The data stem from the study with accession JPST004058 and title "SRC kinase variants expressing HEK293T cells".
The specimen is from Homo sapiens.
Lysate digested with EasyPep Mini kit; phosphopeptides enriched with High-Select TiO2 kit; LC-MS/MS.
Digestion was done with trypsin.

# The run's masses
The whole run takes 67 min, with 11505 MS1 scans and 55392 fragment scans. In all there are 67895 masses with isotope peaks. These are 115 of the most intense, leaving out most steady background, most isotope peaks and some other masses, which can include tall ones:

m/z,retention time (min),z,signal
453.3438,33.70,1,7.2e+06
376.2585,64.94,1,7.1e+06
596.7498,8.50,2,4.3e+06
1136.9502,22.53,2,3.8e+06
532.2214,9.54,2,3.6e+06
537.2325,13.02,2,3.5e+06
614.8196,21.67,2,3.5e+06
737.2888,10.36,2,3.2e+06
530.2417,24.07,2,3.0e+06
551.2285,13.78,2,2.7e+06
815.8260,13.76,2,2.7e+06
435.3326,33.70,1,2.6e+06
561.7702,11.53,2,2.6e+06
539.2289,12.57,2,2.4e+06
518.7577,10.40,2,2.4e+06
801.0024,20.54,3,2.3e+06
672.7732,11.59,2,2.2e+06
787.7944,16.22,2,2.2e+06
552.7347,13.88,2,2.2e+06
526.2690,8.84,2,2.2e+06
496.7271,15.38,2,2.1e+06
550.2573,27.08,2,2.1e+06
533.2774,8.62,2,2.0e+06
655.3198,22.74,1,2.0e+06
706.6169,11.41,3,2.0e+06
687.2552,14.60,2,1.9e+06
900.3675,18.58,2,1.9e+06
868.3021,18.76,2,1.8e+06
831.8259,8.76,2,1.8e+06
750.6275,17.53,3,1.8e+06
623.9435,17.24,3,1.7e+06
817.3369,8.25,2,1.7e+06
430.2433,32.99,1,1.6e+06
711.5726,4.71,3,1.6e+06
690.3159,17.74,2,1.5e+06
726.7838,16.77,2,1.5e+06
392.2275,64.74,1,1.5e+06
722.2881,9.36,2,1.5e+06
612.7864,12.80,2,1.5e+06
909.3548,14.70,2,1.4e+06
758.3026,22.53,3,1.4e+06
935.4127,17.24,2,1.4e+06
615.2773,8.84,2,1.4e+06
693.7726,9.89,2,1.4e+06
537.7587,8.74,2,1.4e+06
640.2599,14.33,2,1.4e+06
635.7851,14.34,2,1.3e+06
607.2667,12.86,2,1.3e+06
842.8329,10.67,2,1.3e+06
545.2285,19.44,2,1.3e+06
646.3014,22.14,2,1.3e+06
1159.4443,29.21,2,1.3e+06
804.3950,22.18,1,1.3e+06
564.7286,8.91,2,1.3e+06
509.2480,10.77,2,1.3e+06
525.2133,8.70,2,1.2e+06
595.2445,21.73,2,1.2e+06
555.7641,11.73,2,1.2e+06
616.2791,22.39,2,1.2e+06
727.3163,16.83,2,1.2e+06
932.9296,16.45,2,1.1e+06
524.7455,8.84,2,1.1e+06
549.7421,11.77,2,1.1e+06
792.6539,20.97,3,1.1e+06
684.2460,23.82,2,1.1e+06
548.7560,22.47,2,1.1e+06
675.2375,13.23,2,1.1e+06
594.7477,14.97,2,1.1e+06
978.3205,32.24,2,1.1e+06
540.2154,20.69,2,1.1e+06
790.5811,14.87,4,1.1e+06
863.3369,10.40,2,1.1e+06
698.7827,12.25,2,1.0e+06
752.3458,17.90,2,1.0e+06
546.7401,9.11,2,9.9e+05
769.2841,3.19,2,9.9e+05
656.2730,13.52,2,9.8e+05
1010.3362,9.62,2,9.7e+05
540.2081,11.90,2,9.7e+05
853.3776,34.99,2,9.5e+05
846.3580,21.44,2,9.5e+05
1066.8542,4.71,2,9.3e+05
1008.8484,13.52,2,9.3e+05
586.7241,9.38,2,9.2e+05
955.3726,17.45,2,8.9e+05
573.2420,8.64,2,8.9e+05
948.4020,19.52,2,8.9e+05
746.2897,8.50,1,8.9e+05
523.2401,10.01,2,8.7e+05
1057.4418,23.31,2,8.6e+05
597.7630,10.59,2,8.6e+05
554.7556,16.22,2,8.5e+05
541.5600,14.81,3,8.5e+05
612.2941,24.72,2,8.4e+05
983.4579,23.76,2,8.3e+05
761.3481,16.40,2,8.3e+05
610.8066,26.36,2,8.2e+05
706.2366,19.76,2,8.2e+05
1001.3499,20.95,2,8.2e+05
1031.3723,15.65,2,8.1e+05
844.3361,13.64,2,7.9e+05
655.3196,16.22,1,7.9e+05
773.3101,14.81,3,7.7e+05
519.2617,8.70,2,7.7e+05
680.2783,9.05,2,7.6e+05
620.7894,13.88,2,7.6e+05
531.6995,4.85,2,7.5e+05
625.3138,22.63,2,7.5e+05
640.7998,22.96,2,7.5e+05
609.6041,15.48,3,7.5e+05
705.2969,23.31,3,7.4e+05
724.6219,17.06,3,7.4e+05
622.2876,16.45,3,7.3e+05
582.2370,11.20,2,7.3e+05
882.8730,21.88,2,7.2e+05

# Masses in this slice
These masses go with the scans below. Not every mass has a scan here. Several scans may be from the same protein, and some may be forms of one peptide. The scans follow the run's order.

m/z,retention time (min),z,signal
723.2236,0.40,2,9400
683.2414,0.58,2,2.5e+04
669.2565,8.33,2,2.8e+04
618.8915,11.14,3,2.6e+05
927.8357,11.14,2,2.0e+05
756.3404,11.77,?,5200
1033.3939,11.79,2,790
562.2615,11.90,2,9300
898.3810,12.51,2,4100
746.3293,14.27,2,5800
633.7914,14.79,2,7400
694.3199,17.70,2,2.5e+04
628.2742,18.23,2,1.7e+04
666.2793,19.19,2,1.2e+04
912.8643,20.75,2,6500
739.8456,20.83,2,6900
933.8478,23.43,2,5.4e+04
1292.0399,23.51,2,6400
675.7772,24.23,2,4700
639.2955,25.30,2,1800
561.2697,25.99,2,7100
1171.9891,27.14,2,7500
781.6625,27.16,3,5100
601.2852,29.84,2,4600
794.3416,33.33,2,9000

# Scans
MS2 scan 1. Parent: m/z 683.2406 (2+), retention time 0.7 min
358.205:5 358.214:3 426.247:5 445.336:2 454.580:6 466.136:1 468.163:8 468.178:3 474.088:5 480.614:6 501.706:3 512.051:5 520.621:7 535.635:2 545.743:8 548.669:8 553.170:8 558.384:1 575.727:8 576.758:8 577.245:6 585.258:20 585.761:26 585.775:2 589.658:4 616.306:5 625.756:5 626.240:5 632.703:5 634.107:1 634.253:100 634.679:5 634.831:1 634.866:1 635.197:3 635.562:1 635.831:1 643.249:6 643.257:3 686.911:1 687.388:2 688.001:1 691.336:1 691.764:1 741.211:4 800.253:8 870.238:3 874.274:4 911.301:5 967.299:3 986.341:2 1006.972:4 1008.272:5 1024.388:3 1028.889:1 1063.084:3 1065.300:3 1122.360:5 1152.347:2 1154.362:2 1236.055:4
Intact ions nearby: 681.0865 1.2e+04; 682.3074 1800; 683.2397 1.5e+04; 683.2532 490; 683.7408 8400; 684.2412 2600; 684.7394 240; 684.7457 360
Peptide call: RGSS[Phospho]S[Phospho]DEEGGPK, probability 0.45; RGS[Phospho]SS[Phospho]DEEGGPK, probability 0.35; RGS[Phospho]S[Phospho]SDEEGGPK, probability 0.05
The site of the modification is ambiguous.
From: A-kinase anchor protein 12 (AKAP12, Q02952)
Explained peaks, assuming the first:
y4	358.21
y6	616.31
y10	1152.35
b4	468.16
b8	1008.27
b9	1065.30
b9-H3PO4	967.30
parent-H3PO4²⁺	634.25

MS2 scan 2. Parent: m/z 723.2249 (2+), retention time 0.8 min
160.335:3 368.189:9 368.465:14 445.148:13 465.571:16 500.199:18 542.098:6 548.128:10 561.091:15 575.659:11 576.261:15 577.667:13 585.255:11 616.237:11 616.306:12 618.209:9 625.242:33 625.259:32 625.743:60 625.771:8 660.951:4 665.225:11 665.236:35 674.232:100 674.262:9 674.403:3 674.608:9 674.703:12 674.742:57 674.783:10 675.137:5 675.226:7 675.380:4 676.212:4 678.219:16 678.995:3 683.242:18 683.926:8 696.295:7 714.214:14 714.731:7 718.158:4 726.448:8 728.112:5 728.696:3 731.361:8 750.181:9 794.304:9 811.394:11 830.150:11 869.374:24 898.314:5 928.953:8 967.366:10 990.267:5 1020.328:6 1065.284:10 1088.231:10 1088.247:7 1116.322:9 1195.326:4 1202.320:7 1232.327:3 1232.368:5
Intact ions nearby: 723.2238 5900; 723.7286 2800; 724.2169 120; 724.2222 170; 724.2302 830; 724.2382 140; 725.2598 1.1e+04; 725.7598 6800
Peptide call: no reliable match

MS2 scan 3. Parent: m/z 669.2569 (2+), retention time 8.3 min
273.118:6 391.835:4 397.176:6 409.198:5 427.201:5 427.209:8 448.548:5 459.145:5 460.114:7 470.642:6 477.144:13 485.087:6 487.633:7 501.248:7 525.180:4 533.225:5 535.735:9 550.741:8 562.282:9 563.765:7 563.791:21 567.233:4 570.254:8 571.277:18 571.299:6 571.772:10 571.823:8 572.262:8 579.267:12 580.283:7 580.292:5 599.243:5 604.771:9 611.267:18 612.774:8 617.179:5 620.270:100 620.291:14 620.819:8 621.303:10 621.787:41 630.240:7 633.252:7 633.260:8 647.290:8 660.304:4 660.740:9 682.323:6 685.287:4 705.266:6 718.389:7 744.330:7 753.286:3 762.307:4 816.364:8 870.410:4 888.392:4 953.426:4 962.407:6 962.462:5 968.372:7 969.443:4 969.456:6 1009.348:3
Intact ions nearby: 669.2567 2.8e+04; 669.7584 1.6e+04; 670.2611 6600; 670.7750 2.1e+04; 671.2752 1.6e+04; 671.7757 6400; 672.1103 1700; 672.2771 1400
Peptide call: S[Phospho]AHTVEHGS[Phospho]PR, probability 0.95
From: Scavenger receptor class F member 2 (SCARF2, Q96GP6)
Explained peaks:
y5	633.25
y6	762.31
y8	962.41
b4	477.14
b6	705.27
y9-H3PO4²⁺	501.25
b4-H2O	459.15
b7-H3PO4	744.33
b9-H3PO4	968.37
parent-H3PO4²⁺	620.27
parent-NH3²⁺	660.74

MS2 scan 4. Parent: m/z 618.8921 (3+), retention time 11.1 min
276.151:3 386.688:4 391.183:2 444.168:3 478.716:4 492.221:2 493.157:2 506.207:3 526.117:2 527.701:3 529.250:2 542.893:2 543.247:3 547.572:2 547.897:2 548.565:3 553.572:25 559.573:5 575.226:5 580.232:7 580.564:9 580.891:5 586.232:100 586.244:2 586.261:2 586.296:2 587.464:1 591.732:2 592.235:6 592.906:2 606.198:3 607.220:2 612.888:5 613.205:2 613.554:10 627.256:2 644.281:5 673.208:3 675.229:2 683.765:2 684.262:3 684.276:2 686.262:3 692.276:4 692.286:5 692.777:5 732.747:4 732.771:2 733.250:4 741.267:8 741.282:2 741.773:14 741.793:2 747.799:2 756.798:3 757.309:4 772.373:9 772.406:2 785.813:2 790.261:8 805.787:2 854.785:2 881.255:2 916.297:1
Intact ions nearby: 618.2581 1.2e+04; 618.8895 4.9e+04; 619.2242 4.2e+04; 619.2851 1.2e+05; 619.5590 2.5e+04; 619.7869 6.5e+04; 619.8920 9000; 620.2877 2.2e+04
Peptide call: WGREDKS[Phospho]DQS[Phospho]DDEK, probability 0.99
From: RNA polymerase-associated protein LEO1 (LEO1, Q8WVC0)
Explained peaks:
y2	276.15
y3	391.18
y4	506.21
y5	673.21
y7	916.30
y9²⁺	606.20
b4	529.25
b5	644.28
b6	772.37
b6²⁺	386.69
b8²⁺	527.70
b9²⁺	591.73
b10²⁺	675.23
b11²⁺	732.75
b12²⁺	790.26
b13²⁺	854.79
y5-H3PO4	575.23
y8-H3PO4²⁺	493.16
y13-H3PO4²⁺	785.81
b5-NH3	627.26
b8-H3PO4²⁺	478.72
b11-H3PO4²⁺	683.77
b12-H3PO4²⁺	741.27
b13-H3PO4²⁺	805.79
parent-H3PO4³⁺	586.23
parent-H2O³⁺	612.89
parent-NH3³⁺	613.21
int. DQS[Phospho]D	526.12
b11-H3PO4²⁺ 13C	684.26
b11²⁺ 13C	733.25
b12-H3PO4²⁺ 13C	741.77

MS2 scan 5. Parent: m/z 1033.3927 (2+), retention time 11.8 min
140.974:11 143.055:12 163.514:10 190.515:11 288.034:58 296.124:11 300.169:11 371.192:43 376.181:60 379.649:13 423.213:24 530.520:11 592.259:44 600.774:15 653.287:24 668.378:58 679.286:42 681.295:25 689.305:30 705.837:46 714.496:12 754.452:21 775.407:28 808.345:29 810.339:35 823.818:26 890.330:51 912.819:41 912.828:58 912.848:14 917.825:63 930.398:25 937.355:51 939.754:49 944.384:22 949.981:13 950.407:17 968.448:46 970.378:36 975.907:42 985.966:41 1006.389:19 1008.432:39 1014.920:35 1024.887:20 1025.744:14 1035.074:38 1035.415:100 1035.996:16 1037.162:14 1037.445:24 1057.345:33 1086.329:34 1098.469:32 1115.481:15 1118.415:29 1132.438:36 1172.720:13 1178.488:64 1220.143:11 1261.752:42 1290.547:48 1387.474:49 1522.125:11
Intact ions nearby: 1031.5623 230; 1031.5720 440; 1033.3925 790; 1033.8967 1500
Peptide call: EIQSGSSSS[Phospho]DAEESSEDNK, probability 0.40; EIQSGSSS[Phospho]SDAEESSEDNK, probability 0.25; EIQSGSS[Phospho]SSDAEESSEDNK, probability 0.10; none of these, probability 0.25
The site of the modification is ambiguous.
From: Transcriptional regulator ATRX (ATRX, P46100), if the peptide is right
Explained peaks, assuming the first:
y3	376.18
y5	592.26
y6	679.29
y7	808.35
b3	371.19
b7	689.31
b13	1387.47
parent-NH3²⁺	1024.89

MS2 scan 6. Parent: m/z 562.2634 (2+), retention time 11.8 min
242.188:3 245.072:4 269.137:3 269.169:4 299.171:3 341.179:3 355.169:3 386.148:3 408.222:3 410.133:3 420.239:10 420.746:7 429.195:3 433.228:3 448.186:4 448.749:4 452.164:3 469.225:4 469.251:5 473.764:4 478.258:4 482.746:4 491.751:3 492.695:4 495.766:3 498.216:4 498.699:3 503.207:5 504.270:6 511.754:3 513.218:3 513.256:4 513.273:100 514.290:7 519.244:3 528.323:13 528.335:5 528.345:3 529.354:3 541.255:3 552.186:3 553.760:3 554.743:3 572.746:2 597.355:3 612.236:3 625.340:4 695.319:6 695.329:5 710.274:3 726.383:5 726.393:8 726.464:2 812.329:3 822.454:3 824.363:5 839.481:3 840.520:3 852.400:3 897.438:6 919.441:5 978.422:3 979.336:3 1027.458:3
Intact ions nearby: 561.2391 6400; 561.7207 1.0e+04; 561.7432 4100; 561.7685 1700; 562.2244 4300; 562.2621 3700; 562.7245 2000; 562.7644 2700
Peptide call: ADLES[Phospho]PQRK, probability 0.99
From: Krueppel-like factor 13 (KLF13, Q9Y2Y9)
Explained peaks:
y4	528.32
y5	695.32
y6	824.36
y7²⁺	469.23
b4	429.20
y6-H3PO4	726.38
y7-H2O	919.44
y7-H3PO4²⁺	420.24
b5-H3PO4	498.22
parent-H3PO4²⁺	513.27

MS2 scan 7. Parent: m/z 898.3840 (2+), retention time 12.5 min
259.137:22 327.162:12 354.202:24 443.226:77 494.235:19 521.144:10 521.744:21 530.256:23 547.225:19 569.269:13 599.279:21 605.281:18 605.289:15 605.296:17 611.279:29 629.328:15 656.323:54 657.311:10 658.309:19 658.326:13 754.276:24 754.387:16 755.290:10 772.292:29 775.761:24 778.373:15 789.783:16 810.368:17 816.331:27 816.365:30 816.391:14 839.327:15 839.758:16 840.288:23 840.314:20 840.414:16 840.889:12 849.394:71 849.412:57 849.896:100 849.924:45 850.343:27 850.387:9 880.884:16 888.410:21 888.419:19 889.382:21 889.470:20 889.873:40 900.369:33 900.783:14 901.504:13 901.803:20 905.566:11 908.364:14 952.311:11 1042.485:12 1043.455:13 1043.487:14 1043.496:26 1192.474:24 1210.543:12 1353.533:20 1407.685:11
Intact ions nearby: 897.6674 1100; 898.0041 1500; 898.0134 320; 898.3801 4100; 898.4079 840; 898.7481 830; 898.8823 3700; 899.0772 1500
Peptide call: AAASAASGS[Phospho]PGPGEGSAGGEK, probability 0.30; AAASAAS[Phospho]GSPGPGEGSAGGEK, probability 0.10; none of these, probability 0.60
The site of the modification is ambiguous.
From: Transcription intermediary factor 1-beta (TRIM28, Q13263), if the peptide is right
Explained peaks, assuming the first:
y7	605.29
y10	888.41
y12	1042.49
y12²⁺	521.74
y15	1353.53
b6	443.23
b7	530.26
b9	754.28
b11	908.36
b8-H2O	569.27
b11-H3PO4	810.37
parent-H3PO4²⁺	849.39
parent-H2O²⁺	889.38
parent-NH3²⁺	889.87
parent-H3PO4²⁺ 13C	849.90
y12 13C	1043.49

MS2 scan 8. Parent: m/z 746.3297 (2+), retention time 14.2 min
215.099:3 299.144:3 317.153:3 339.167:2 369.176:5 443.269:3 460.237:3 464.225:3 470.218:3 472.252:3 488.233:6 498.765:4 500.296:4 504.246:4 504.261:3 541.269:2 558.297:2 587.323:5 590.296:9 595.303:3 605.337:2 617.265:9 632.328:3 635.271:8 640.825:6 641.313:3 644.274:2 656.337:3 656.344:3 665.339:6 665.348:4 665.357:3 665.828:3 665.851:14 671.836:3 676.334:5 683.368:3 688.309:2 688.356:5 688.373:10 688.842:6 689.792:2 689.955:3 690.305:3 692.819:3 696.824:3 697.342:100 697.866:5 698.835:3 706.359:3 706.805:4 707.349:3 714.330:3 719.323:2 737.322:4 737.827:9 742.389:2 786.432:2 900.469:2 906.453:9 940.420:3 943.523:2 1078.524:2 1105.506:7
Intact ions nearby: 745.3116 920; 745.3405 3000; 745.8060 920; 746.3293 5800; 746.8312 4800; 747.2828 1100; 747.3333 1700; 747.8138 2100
Peptide call: [Acetyl]-ATTATM[Oxidation]ATSGS[Phospho]ARK, probability 0.85; [Acetyl]-ATTATM[Oxidation]ATS[Phospho]GSARK, probability 0.05; [Acetyl]-ATTATM[Oxidation]AT[Phospho]SGSARK, probability 0.05
The site of the modification is ambiguous.
From: Eukaryotic initiation factor 4A-III (EIF4A3, P38919)
Explained peaks, assuming the first:
y13²⁺	689.79
b2	215.10
b5	488.23
b6	635.27
y4-H3PO4	443.27
y5-H3PO4	500.30
y6-H3PO4	587.32
y7-H3PO4	688.37
y9-H3PO4	906.45
y9-CH4SO	940.42
y10-H3PO4²⁺	504.25
y11-H3PO4	1078.52
y12-H3PO4²⁺	590.30
y13-H3PO4²⁺	640.83
b4-H2O	369.18
b5-H2O	470.22
b6-H2O	617.27
b7-H2O	688.31
a5	460.24
parent-H3PO4²⁺	697.34
parent-CH4SO²⁺	714.33
parent-H2O²⁺	737.32
parent-NH3²⁺	737.83

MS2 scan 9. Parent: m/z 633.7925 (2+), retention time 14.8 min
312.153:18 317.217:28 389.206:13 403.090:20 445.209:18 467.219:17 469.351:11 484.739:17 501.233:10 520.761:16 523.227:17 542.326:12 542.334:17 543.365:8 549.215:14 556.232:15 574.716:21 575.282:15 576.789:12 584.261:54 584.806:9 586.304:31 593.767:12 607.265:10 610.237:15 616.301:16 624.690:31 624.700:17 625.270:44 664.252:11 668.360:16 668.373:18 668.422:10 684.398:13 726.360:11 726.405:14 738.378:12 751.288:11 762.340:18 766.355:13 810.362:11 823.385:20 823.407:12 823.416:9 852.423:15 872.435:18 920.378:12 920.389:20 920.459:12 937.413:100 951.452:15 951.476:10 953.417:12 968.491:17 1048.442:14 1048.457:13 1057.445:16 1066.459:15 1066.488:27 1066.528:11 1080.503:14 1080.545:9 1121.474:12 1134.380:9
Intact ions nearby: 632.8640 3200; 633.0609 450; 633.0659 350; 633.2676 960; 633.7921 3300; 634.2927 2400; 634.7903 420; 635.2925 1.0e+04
Peptide call: VTENGGS[Phospho]PQGIK, probability 0.99
From: Ras-responsive element-binding protein 1 (RREB1, Q92766)
Explained peaks:
y3	317.22
y5	542.33
y7	766.36
y8	823.39
y9	937.41
y10	1066.46
y11²⁺	584.26
b5	501.23
y7-H3PO4	668.37
y9-NH3	920.39
y10-H3PO4	968.49
y10-H2O	1048.44
y10-H3PO4²⁺	484.74
b3-H2O	312.15
parent-H3PO4²⁺	584.81
parent-NH3²⁺	625.27

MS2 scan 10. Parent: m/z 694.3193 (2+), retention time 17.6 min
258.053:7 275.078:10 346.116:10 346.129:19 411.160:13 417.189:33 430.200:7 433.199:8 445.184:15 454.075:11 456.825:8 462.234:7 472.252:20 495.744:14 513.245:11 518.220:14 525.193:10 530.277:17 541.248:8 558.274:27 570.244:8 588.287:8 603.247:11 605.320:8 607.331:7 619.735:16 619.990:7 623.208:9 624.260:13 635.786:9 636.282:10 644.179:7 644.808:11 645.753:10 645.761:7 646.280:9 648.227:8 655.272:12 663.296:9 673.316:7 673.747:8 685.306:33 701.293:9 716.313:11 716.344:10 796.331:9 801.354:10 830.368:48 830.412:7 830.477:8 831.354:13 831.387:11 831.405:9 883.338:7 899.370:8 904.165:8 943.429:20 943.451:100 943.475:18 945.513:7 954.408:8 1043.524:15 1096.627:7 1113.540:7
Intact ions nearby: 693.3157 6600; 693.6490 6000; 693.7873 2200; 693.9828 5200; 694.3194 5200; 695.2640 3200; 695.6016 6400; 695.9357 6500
Peptide call: C[Carbamidomethyl]NAVINEDPNNK, probability 0.99
From: Kinesin-like protein KIF1A (KIF1A, Q12756)
Explained peaks:
y4	472.25
y6	716.31
y7	830.37
y8	943.45
y10	1113.54
b2	275.08
b3	346.12
b4	445.18
b5	558.27
b7	801.35
y5-NH3	570.24
y9-NH3²⁺	513.25
b2-NH3	258.05
b5-NH3	541.25
b8-NH3	899.37
a4	417.19
parent-H2O²⁺	685.31

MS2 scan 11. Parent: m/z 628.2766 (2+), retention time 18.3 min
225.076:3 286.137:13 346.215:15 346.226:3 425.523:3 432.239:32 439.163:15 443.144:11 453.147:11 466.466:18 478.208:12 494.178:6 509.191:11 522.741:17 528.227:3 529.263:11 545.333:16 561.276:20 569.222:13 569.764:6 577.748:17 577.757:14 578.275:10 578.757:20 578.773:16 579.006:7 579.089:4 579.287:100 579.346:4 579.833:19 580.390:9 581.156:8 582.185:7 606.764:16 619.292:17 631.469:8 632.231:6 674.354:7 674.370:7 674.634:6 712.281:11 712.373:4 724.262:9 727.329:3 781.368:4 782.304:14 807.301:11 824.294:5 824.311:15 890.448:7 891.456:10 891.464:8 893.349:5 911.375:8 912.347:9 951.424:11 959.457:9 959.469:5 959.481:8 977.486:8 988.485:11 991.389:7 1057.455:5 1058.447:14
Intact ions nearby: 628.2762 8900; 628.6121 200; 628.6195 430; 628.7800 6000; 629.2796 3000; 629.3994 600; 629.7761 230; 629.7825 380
Peptide call: TPS[Phospho]SEEISPTK, probability 0.60; T[Phospho]PSSEEISPTK, probability 0.35
The site of the modification is ambiguous.
From: RalA-binding protein 1 (RALBP1, Q15311)
Explained peaks, assuming the first:
y4	432.24
y5	545.33
y6	674.37
y8	890.45
y9	1057.46
y10²⁺	577.75
b5	582.19
b7	824.31
y9-H3PO4	959.47
parent-H3PO4²⁺	579.29

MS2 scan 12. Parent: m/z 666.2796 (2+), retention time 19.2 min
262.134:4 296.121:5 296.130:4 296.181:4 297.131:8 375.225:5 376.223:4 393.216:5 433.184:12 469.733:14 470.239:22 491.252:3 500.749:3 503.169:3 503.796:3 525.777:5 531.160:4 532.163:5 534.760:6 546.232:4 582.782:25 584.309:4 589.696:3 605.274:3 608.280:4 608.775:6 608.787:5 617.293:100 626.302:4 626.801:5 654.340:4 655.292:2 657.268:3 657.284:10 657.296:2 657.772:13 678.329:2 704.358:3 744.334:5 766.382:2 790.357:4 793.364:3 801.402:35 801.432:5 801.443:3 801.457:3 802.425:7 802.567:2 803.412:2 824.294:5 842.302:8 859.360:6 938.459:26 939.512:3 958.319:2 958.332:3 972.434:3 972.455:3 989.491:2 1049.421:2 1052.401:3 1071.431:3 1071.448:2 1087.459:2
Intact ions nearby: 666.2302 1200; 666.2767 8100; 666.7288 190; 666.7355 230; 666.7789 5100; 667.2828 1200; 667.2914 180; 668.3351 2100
Peptide call: S[Phospho]PEHPVDDIDK, probability 0.99
From: Bridge-like lipid transfer protein family member 2 (BLTP2, Q14667)
Explained peaks:
y3	375.23
y5	605.27
y7	801.40
y8	938.46
y8²⁺	469.73
y10²⁺	582.78
b4	531.16
b7	842.30
b3-H3PO4	296.12
b4-H3PO4	433.18
b7-H3PO4	744.33
b7-H2O	824.29
b8-H3PO4	859.36
b9-H3PO4	972.43
b9-H2O	1052.40
b10-H3PO4	1087.46
a4	503.17
parent-H3PO4²⁺	617.29
parent-H2O²⁺	657.27
parent-NH3²⁺	657.77
int. PVDDID	655.29

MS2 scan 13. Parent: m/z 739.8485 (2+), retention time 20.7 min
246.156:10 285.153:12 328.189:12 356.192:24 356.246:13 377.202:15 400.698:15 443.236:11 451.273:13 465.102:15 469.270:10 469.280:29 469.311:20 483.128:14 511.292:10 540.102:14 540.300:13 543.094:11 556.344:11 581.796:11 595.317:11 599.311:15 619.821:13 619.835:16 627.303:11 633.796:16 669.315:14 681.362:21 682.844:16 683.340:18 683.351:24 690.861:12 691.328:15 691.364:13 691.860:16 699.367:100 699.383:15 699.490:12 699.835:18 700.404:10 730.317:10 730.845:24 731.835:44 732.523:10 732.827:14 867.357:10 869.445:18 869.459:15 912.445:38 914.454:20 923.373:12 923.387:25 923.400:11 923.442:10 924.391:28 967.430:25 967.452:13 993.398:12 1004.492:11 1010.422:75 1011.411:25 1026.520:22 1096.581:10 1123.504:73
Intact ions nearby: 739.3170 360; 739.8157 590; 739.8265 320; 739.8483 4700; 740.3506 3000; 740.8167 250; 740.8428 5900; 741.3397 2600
Peptide call: AAAAALSGS[Phospho]PPQTEK, probability 0.99
From: Putative E3 ubiquitin-protein ligase UNKL (UNKL, Q9H9P5)
Explained peaks:
y3	377.20
y6	699.37
y8	923.39
y9	1010.42
y10	1123.50
b4	285.15
b5	356.19
b6	469.28
y6-H2O	681.36
y9-H3PO4	912.45
y9-NH3	993.40
y13-H3PO4²⁺	619.82
b6-H2O	451.27
b8-H2O	595.32
parent-H3PO4²⁺	690.86
parent-H2O²⁺	730.85
parent-H3PO4²⁺ 13C	691.36
parent-H3PO4²⁺ 13C2	691.86
y8 13C	924.39

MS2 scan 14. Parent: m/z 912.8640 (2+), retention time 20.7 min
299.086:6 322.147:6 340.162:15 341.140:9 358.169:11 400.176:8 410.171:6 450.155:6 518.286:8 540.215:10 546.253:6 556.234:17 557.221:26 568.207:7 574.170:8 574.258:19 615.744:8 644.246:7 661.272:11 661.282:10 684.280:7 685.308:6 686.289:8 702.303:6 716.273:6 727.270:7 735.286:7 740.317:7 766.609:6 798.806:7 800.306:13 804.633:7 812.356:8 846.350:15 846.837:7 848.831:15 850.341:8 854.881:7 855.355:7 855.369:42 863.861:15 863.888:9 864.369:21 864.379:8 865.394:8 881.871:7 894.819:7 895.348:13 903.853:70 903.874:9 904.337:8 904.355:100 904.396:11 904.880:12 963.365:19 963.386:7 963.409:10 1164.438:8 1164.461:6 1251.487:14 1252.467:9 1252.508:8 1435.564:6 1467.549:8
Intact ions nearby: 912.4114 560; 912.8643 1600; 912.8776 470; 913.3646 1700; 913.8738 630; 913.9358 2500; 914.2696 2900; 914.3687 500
Peptide call: QTQSESSNYDS[Phospho]ELEK, probability 0.95
From: Transcriptional regulator ATRX (ATRX, P46100)
Explained peaks:
y4	518.29
y6	800.31
y7	963.37
y9	1164.44
y10	1251.49
y12	1467.55
y14²⁺	848.83
b3	358.17
b5	574.26
b6	661.28
y7-H3PO4	865.39
b3-H2O	340.16
b3-NH3	341.14
b5-H2O	556.23
b5-NH3	557.22
b6-NH3	644.25
a5	546.25
parent-H3PO4²⁺	863.86
parent-H2O²⁺	903.85
parent-NH3²⁺	904.36
parent-H3PO4²⁺ 13C	864.37

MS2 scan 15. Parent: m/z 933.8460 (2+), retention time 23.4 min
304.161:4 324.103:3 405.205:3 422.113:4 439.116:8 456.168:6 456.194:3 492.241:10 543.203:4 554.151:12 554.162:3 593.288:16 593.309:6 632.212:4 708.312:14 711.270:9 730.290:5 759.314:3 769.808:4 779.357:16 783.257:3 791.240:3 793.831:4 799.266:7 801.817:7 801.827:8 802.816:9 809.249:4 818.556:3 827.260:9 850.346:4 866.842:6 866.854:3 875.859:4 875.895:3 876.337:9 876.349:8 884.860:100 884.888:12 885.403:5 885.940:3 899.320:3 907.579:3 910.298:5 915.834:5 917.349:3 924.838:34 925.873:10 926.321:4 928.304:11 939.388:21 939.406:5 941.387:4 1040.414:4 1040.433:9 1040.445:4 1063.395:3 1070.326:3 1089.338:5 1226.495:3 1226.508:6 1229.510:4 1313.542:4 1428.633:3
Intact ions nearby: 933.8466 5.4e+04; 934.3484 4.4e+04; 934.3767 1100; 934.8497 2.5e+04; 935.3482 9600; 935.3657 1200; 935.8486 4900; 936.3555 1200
Peptide call: S[Phospho]PSSDSWTC[Carbamidomethyl]ADTSTER, probability 0.90
From: ADP-ribosylation factor GTPase-activating protein 1 (ARFGAP1, Q8N6T3)
Explained peaks:
y2	304.16
y3	405.21
y4	492.24
y5	593.29
y6	708.31
y7	779.36
y8	939.39
y9	1040.43
y10	1226.51
y11	1313.54
y14²⁺	801.82
y15²⁺	850.35
b4	439.12
b5	554.15
b7	827.26
b8	928.30
b5-H3PO4	456.17
b6-H3PO4	543.20
b7-H2O	809.25
b8-H2O	910.30
b9-H2O	1070.33
a7	799.27
parent-H3PO4²⁺	884.86
parent-H2O²⁺	924.84

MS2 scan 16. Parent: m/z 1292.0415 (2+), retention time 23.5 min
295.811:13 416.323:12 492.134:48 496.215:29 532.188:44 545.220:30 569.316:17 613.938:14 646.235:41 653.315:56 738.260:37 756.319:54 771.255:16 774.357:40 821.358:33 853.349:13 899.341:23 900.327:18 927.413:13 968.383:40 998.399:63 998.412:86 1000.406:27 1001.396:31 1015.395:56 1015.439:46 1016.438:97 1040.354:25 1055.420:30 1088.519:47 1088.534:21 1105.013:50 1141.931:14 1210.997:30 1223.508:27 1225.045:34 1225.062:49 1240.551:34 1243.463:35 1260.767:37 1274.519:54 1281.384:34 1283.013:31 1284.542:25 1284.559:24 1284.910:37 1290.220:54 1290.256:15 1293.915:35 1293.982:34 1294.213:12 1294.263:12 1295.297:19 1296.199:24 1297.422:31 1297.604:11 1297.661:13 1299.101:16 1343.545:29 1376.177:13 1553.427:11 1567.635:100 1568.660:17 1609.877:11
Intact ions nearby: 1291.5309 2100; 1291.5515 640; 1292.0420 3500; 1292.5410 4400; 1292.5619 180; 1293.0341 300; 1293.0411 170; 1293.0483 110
Peptide call: QENC[Carbamidomethyl]GAQQVPAGPGTST[Phospho]PPSS[Phospho]PVR as its M+1 isotope, probability 0.30; QENC[Carbamidomethyl]GAQQVPAGPGTST[Phospho]PPS[Phospho]SPVR as its M+1 isotope, probability 0.10; QENC[Carbamidomethyl]GAQQVPAGPGTSTPPS[Phospho]S[Phospho]PVR as its M+1 isotope, probability 0.05; QENC[Carbamidomethyl]GAQQVPAGPGTS[Phospho]TPPSS[Phospho]PVR as its M+1 isotope, probability 0.05; none of these, probability 0.50
The site of the modification is ambiguous.
From: tRNA-dihydrouridine(47) synthase [NAD(P)(+)]-like (DUS3L, Q96G46), if the peptide is right
Explained peaks, assuming the first:
y8	1000.41
b4	532.19
b9	1015.44
b12	1240.55
b8-NH3	899.34
b9-NH3	998.40
b12-NH3	1223.51
b9 13C	1016.44

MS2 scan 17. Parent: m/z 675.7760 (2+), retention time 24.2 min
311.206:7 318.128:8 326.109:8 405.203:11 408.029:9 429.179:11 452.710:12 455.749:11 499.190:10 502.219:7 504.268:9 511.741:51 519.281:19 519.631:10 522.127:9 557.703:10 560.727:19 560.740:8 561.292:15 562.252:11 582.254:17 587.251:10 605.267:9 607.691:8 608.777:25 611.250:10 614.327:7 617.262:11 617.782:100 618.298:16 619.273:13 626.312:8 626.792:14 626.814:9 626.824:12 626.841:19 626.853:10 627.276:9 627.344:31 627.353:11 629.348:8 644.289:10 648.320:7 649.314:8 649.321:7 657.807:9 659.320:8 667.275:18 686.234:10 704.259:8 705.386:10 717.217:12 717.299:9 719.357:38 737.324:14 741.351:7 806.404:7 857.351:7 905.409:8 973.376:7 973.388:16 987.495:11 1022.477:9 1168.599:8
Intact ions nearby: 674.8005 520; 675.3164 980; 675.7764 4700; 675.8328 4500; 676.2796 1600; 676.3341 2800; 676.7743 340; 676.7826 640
Peptide call: ETFS[Phospho]SAEGTVDK, probability 0.95
From: Transcriptional regulator ATRX (ATRX, P46100)
Explained peaks:
y5	519.28
y6	648.32
y7	719.36
y8	806.40
y9	973.39
y10²⁺	560.73
y11²⁺	611.25
y10-H3PO4	1022.48
y10-H3PO4²⁺	511.74
b6-H3PO4	605.27
parent-H3PO4²⁺	626.79
parent-NH3²⁺	667.28

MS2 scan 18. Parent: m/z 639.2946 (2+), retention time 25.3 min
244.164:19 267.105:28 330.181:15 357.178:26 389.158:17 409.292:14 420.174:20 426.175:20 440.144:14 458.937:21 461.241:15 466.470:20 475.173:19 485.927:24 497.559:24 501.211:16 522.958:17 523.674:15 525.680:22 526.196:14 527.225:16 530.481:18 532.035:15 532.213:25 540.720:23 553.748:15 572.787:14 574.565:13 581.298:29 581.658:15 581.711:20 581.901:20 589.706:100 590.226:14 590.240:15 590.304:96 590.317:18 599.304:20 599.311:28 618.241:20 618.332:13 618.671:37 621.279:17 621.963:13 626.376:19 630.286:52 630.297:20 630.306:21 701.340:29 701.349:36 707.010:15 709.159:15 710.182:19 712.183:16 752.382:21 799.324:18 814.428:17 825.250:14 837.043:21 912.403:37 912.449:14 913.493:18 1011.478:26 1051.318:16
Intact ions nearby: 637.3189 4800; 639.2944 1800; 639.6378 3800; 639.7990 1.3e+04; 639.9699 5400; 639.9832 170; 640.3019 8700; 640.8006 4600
Peptide call: EHVLELENS[Phospho]K, probability 0.90
From: A-kinase anchor protein 1, mitochondrial (AKAP1, Q92667)
Explained peaks:
y6	799.32
y7	912.40
y8	1011.48
b2	267.11
y3-H3PO4	330.18
y6-H3PO4	701.35
y7-H3PO4	814.43
y8-H3PO4	913.49
parent-H3PO4²⁺	590.30
parent-H2O²⁺	630.29
int. LEN	357.18

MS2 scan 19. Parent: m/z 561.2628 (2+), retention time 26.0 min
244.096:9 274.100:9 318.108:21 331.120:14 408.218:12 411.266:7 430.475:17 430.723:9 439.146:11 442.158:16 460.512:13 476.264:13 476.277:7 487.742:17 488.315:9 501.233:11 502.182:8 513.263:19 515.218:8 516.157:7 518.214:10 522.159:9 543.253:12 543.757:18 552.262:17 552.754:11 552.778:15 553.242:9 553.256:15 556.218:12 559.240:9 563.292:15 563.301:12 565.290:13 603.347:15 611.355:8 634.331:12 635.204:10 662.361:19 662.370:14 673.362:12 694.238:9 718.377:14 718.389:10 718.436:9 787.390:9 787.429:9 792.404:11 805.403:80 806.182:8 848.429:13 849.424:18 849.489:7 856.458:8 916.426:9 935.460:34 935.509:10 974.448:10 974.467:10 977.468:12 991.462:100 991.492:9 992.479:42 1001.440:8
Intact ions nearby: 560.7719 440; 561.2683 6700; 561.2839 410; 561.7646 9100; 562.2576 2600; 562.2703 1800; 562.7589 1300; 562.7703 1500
Peptide call: SGEGEVSGLMR, probability 0.90
From: Transcription intermediary factor 1-beta (TRIM28, Q13263)
Explained peaks:
y4	476.26
y5	563.30
y6	662.36
y8	848.43
y9	977.47
b3	274.10
b4	331.12
b6	559.24
b5-H2O	442.16
parent-H2O²⁺	552.26
parent-NH3²⁺	552.75
parent-NH3²⁺ 13C	553.26
Likely co-fragmented peptide: MGESDDSILR, 2+, precursor 561.76. Ions: b3 318.11, y4 488.32, y5 603.35, y7 805.40, y9 991.46

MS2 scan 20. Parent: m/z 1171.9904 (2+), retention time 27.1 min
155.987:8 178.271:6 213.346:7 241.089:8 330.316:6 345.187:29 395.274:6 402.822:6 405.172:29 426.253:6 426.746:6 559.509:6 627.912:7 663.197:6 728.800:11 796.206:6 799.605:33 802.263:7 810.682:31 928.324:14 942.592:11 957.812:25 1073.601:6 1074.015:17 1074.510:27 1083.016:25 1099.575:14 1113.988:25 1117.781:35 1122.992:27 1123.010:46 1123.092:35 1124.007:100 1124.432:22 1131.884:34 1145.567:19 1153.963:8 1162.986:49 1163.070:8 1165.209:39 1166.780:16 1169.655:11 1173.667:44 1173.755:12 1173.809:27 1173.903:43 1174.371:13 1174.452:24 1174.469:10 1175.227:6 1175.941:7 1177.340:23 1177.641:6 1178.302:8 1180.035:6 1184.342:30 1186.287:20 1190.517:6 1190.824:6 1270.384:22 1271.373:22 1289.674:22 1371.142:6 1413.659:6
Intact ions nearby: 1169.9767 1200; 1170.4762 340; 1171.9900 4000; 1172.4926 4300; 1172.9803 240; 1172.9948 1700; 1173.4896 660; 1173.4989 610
Peptide call: RTSS[Phospho]TC[Carbamidomethyl]S[Phospho]NESLSVGGTSVTPR, probability 0.20; RTS[Phospho]STC[Carbamidomethyl]S[Phospho]NESLSVGGTSVTPR, probability 0.05; RTSST[Phospho]C[Carbamidomethyl]S[Phospho]NESLSVGGTSVTPR, probability 0.05; RTSS[Phospho]T[Phospho]C[Carbamidomethyl]SNESLSVGGTSVTPR, probability 0.05; none of these, probability 0.65
The site of the modification is ambiguous.
From: TBC1 domain family member 4 (TBC1D4, O60343), if the peptide is right
Explained peaks, assuming the first:
y11	1073.60
y13	1289.67
b3	345.19
b10	1270.38
parent-H3PO4²⁺	1122.99
parent-H2O²⁺	1162.99

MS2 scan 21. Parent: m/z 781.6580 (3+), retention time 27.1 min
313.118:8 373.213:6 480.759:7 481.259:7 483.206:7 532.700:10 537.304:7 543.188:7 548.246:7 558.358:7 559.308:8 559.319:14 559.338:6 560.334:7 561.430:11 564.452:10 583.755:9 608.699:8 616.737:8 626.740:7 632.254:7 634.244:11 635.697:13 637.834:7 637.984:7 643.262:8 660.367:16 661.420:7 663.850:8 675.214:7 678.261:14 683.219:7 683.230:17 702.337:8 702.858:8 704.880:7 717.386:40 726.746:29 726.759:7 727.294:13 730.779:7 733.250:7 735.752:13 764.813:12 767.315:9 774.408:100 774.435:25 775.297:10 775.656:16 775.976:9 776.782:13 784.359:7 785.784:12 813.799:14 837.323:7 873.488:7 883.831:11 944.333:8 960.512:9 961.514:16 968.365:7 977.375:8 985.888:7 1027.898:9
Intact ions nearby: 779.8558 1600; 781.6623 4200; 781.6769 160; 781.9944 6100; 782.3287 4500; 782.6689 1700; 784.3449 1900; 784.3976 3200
Peptide call: RTSS[Phospho]TC[Carbamidomethyl]S[Phospho]NESLSVGGTSVTPR, probability 0.15; RTS[Phospho]STC[Carbamidomethyl]S[Phospho]NESLSVGGTSVTPR, probability 0.15; RTS[Phospho]S[Phospho]TC[Carbamidomethyl]SNESLSVGGTSVTPR, probability 0.10; RTSST[Phospho]C[Carbamidomethyl]S[Phospho]NESLSVGGTSVTPR, probability 0.10; none of these, probability 0.50
The site of the modification is ambiguous.
From: TBC1 domain family member 4 (TBC1D4, O60343), if the peptide is right
Explained peaks, assuming the first:
y3	373.21
y5	559.32
y6	660.37
y7	717.39
y8	774.41
y9	873.49
y10	960.51
y10²⁺	480.76
y11²⁺	537.30
b10²⁺	635.70
b12²⁺	735.75
b14²⁺	813.80
b18²⁺	985.89
b9-H3PO4²⁺	543.19
b11-H2O²⁺	683.23
b12-H2O²⁺	726.75
b13-NH3²⁺	776.78
b14-H3PO4²⁺	764.81
b16-H2O²⁺	883.83
b18-NH3²⁺	977.38
b19-NH3²⁺	1027.90
parent-H2O³⁺	775.66
parent-NH3³⁺	775.98
y10²⁺ 13C	481.26

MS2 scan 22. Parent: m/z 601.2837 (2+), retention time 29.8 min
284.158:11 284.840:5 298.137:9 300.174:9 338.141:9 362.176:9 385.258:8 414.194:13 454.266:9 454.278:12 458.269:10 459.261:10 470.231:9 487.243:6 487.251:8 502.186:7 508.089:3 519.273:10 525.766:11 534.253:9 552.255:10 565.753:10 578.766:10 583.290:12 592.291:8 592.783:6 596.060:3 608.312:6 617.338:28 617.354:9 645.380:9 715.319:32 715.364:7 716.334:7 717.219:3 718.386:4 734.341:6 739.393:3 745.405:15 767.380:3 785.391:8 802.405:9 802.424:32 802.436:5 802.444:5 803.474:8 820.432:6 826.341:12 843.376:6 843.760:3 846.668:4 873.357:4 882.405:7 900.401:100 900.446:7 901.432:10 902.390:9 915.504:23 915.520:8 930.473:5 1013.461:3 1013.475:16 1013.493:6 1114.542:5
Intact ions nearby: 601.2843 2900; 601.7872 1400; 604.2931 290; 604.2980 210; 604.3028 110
Peptide call: STLGQYS[Phospho]PLR, probability 0.99
From: Cilia- and flagella-associated protein 97 (CFAP97, Q9P2B7)
Explained peaks:
y3	385.26
y4	552.26
y5	715.32
y6	843.38
y7	900.40
y8	1013.48
y9	1114.54
b5	487.25
y4-H3PO4	454.28
y5-H3PO4	617.34
y6-H3PO4	745.41
y6-NH3	826.34
y7-H3PO4	802.42
y8-H3PO4	915.50
b3-H2O	284.16
b5-NH3	470.23

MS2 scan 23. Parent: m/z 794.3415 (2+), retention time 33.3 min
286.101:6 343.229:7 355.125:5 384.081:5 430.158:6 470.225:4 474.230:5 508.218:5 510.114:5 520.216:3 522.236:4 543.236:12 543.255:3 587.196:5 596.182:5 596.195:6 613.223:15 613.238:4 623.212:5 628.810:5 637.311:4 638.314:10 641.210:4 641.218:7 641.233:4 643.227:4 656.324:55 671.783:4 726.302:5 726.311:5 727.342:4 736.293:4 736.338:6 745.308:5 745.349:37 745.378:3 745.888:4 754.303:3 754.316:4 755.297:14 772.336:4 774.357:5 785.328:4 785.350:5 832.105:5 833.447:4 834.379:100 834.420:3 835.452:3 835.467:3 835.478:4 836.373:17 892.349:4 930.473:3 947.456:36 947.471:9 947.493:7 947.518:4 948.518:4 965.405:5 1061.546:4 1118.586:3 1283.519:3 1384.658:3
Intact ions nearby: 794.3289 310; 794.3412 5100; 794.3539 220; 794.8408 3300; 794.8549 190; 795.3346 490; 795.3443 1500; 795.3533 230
Peptide call: SES[Phospho]SGILPNTTDMR, probability 0.65; SESS[Phospho]GILPNTTDMR, probability 0.15; S[Phospho]ESSGILPNTTDMR, probability 0.15
The site of the modification is ambiguous.
From: A-kinase anchor protein 1, mitochondrial (AKAP1, Q92667)
Explained peaks, assuming the first:
y4	522.24
y7	834.38
y8	947.46
y8²⁺	474.23
b3	384.08
b6	641.22
b7	754.30
b9	965.41
y12-H3PO4²⁺	637.31
b3-H3PO4	286.10
b5-H3PO4	430.16
b6-H3PO4	543.24
b6-H2O	623.21
b7-H3PO4	656.32
b7-H2O	736.29
a6	613.22
a7	726.31
parent-H3PO4²⁺	745.35
parent-H2O²⁺	785.33

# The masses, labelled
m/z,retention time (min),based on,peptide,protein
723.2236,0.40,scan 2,no label,-
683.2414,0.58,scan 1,RGSS[Phospho]S[Phospho]DEEGGPK (site uncertain),AKAP12
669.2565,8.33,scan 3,S[Phospho]AHTVEHGS[Phospho]PR,SCARF2
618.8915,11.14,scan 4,WGREDKS[Phospho]DQS[Phospho]DDEK,LEO1
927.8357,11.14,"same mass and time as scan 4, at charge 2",WGREDKS[Phospho]DQS[Phospho]DDEK,LEO1
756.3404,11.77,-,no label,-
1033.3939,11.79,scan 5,EIQSGSSSS[Phospho]DAEESSEDNK (only a guess),"ATRX, if the peptide is right"
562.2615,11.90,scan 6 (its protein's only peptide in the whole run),ADLES[Phospho]PQRK,KLF13 (rests on one peptide)
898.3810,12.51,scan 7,AAASAASGS[Phospho]PGPGEGSAGGEK (only a guess),"TRIM28, if the peptide is right"
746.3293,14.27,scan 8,[Acetyl]-ATTATM[Oxidation]ATSGS[Phospho]ARK (site uncertain),EIF4A3
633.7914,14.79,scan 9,VTENGGS[Phospho]PQGIK,RREB1
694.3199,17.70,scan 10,C[Carbamidomethyl]NAVINEDPNNK,KIF1A
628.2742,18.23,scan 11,TPS[Phospho]SEEISPTK (site uncertain),RALBP1
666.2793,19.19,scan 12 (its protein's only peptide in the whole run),S[Phospho]PEHPVDDIDK,BLTP2 (rests on one peptide)
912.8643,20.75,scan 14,QTQSESSNYDS[Phospho]ELEK,ATRX
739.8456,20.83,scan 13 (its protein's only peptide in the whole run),AAAAALSGS[Phospho]PPQTEK,UNKL (rests on one peptide)
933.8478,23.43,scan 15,S[Phospho]PSSDSWTC[Carbamidomethyl]ADTSTER,ARFGAP1
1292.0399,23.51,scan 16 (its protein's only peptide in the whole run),QENC[Carbamidomethyl]GAQQVPAGPGTST[Phospho]PPSS[Phospho]PVR as its M+1 isotope (only a guess),"DUS3L, if the peptide is right (rests on one peptide)"
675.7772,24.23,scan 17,ETFS[Phospho]SAEGTVDK,ATRX
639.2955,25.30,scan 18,EHVLELENS[Phospho]K,AKAP1
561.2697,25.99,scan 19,SGEGEVSGLMR,TRIM28
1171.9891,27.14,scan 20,RTSS[Phospho]TC[Carbamidomethyl]S[Phospho]NESLSVGGTSVTPR (only a guess),"TBC1D4, if the peptide is right"
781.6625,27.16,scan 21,RTSS[Phospho]TC[Carbamidomethyl]S[Phospho]NESLSVGGTSVTPR (only a guess),"TBC1D4, if the peptide is right"
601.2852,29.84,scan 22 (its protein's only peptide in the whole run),STLGQYS[Phospho]PLR,CFAP97 (rests on one peptide)
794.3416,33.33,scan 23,SES[Phospho]SGILPNTTDMR (site uncertain),AKAP1

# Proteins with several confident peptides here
- Scans 14 and 17: 2 peptides of Transcriptional regulator ATRX (ATRX, P46100). These scans cover residues 809-823 and 886-897 of its 2492 residues. Scan 5 may belong here too.
- Scans 18 and 23: 2 peptides of A-kinase anchor protein 1, mitochondrial (AKAP1, Q92667). These scans cover residues 105-118 and 223-232 of its 903 residues.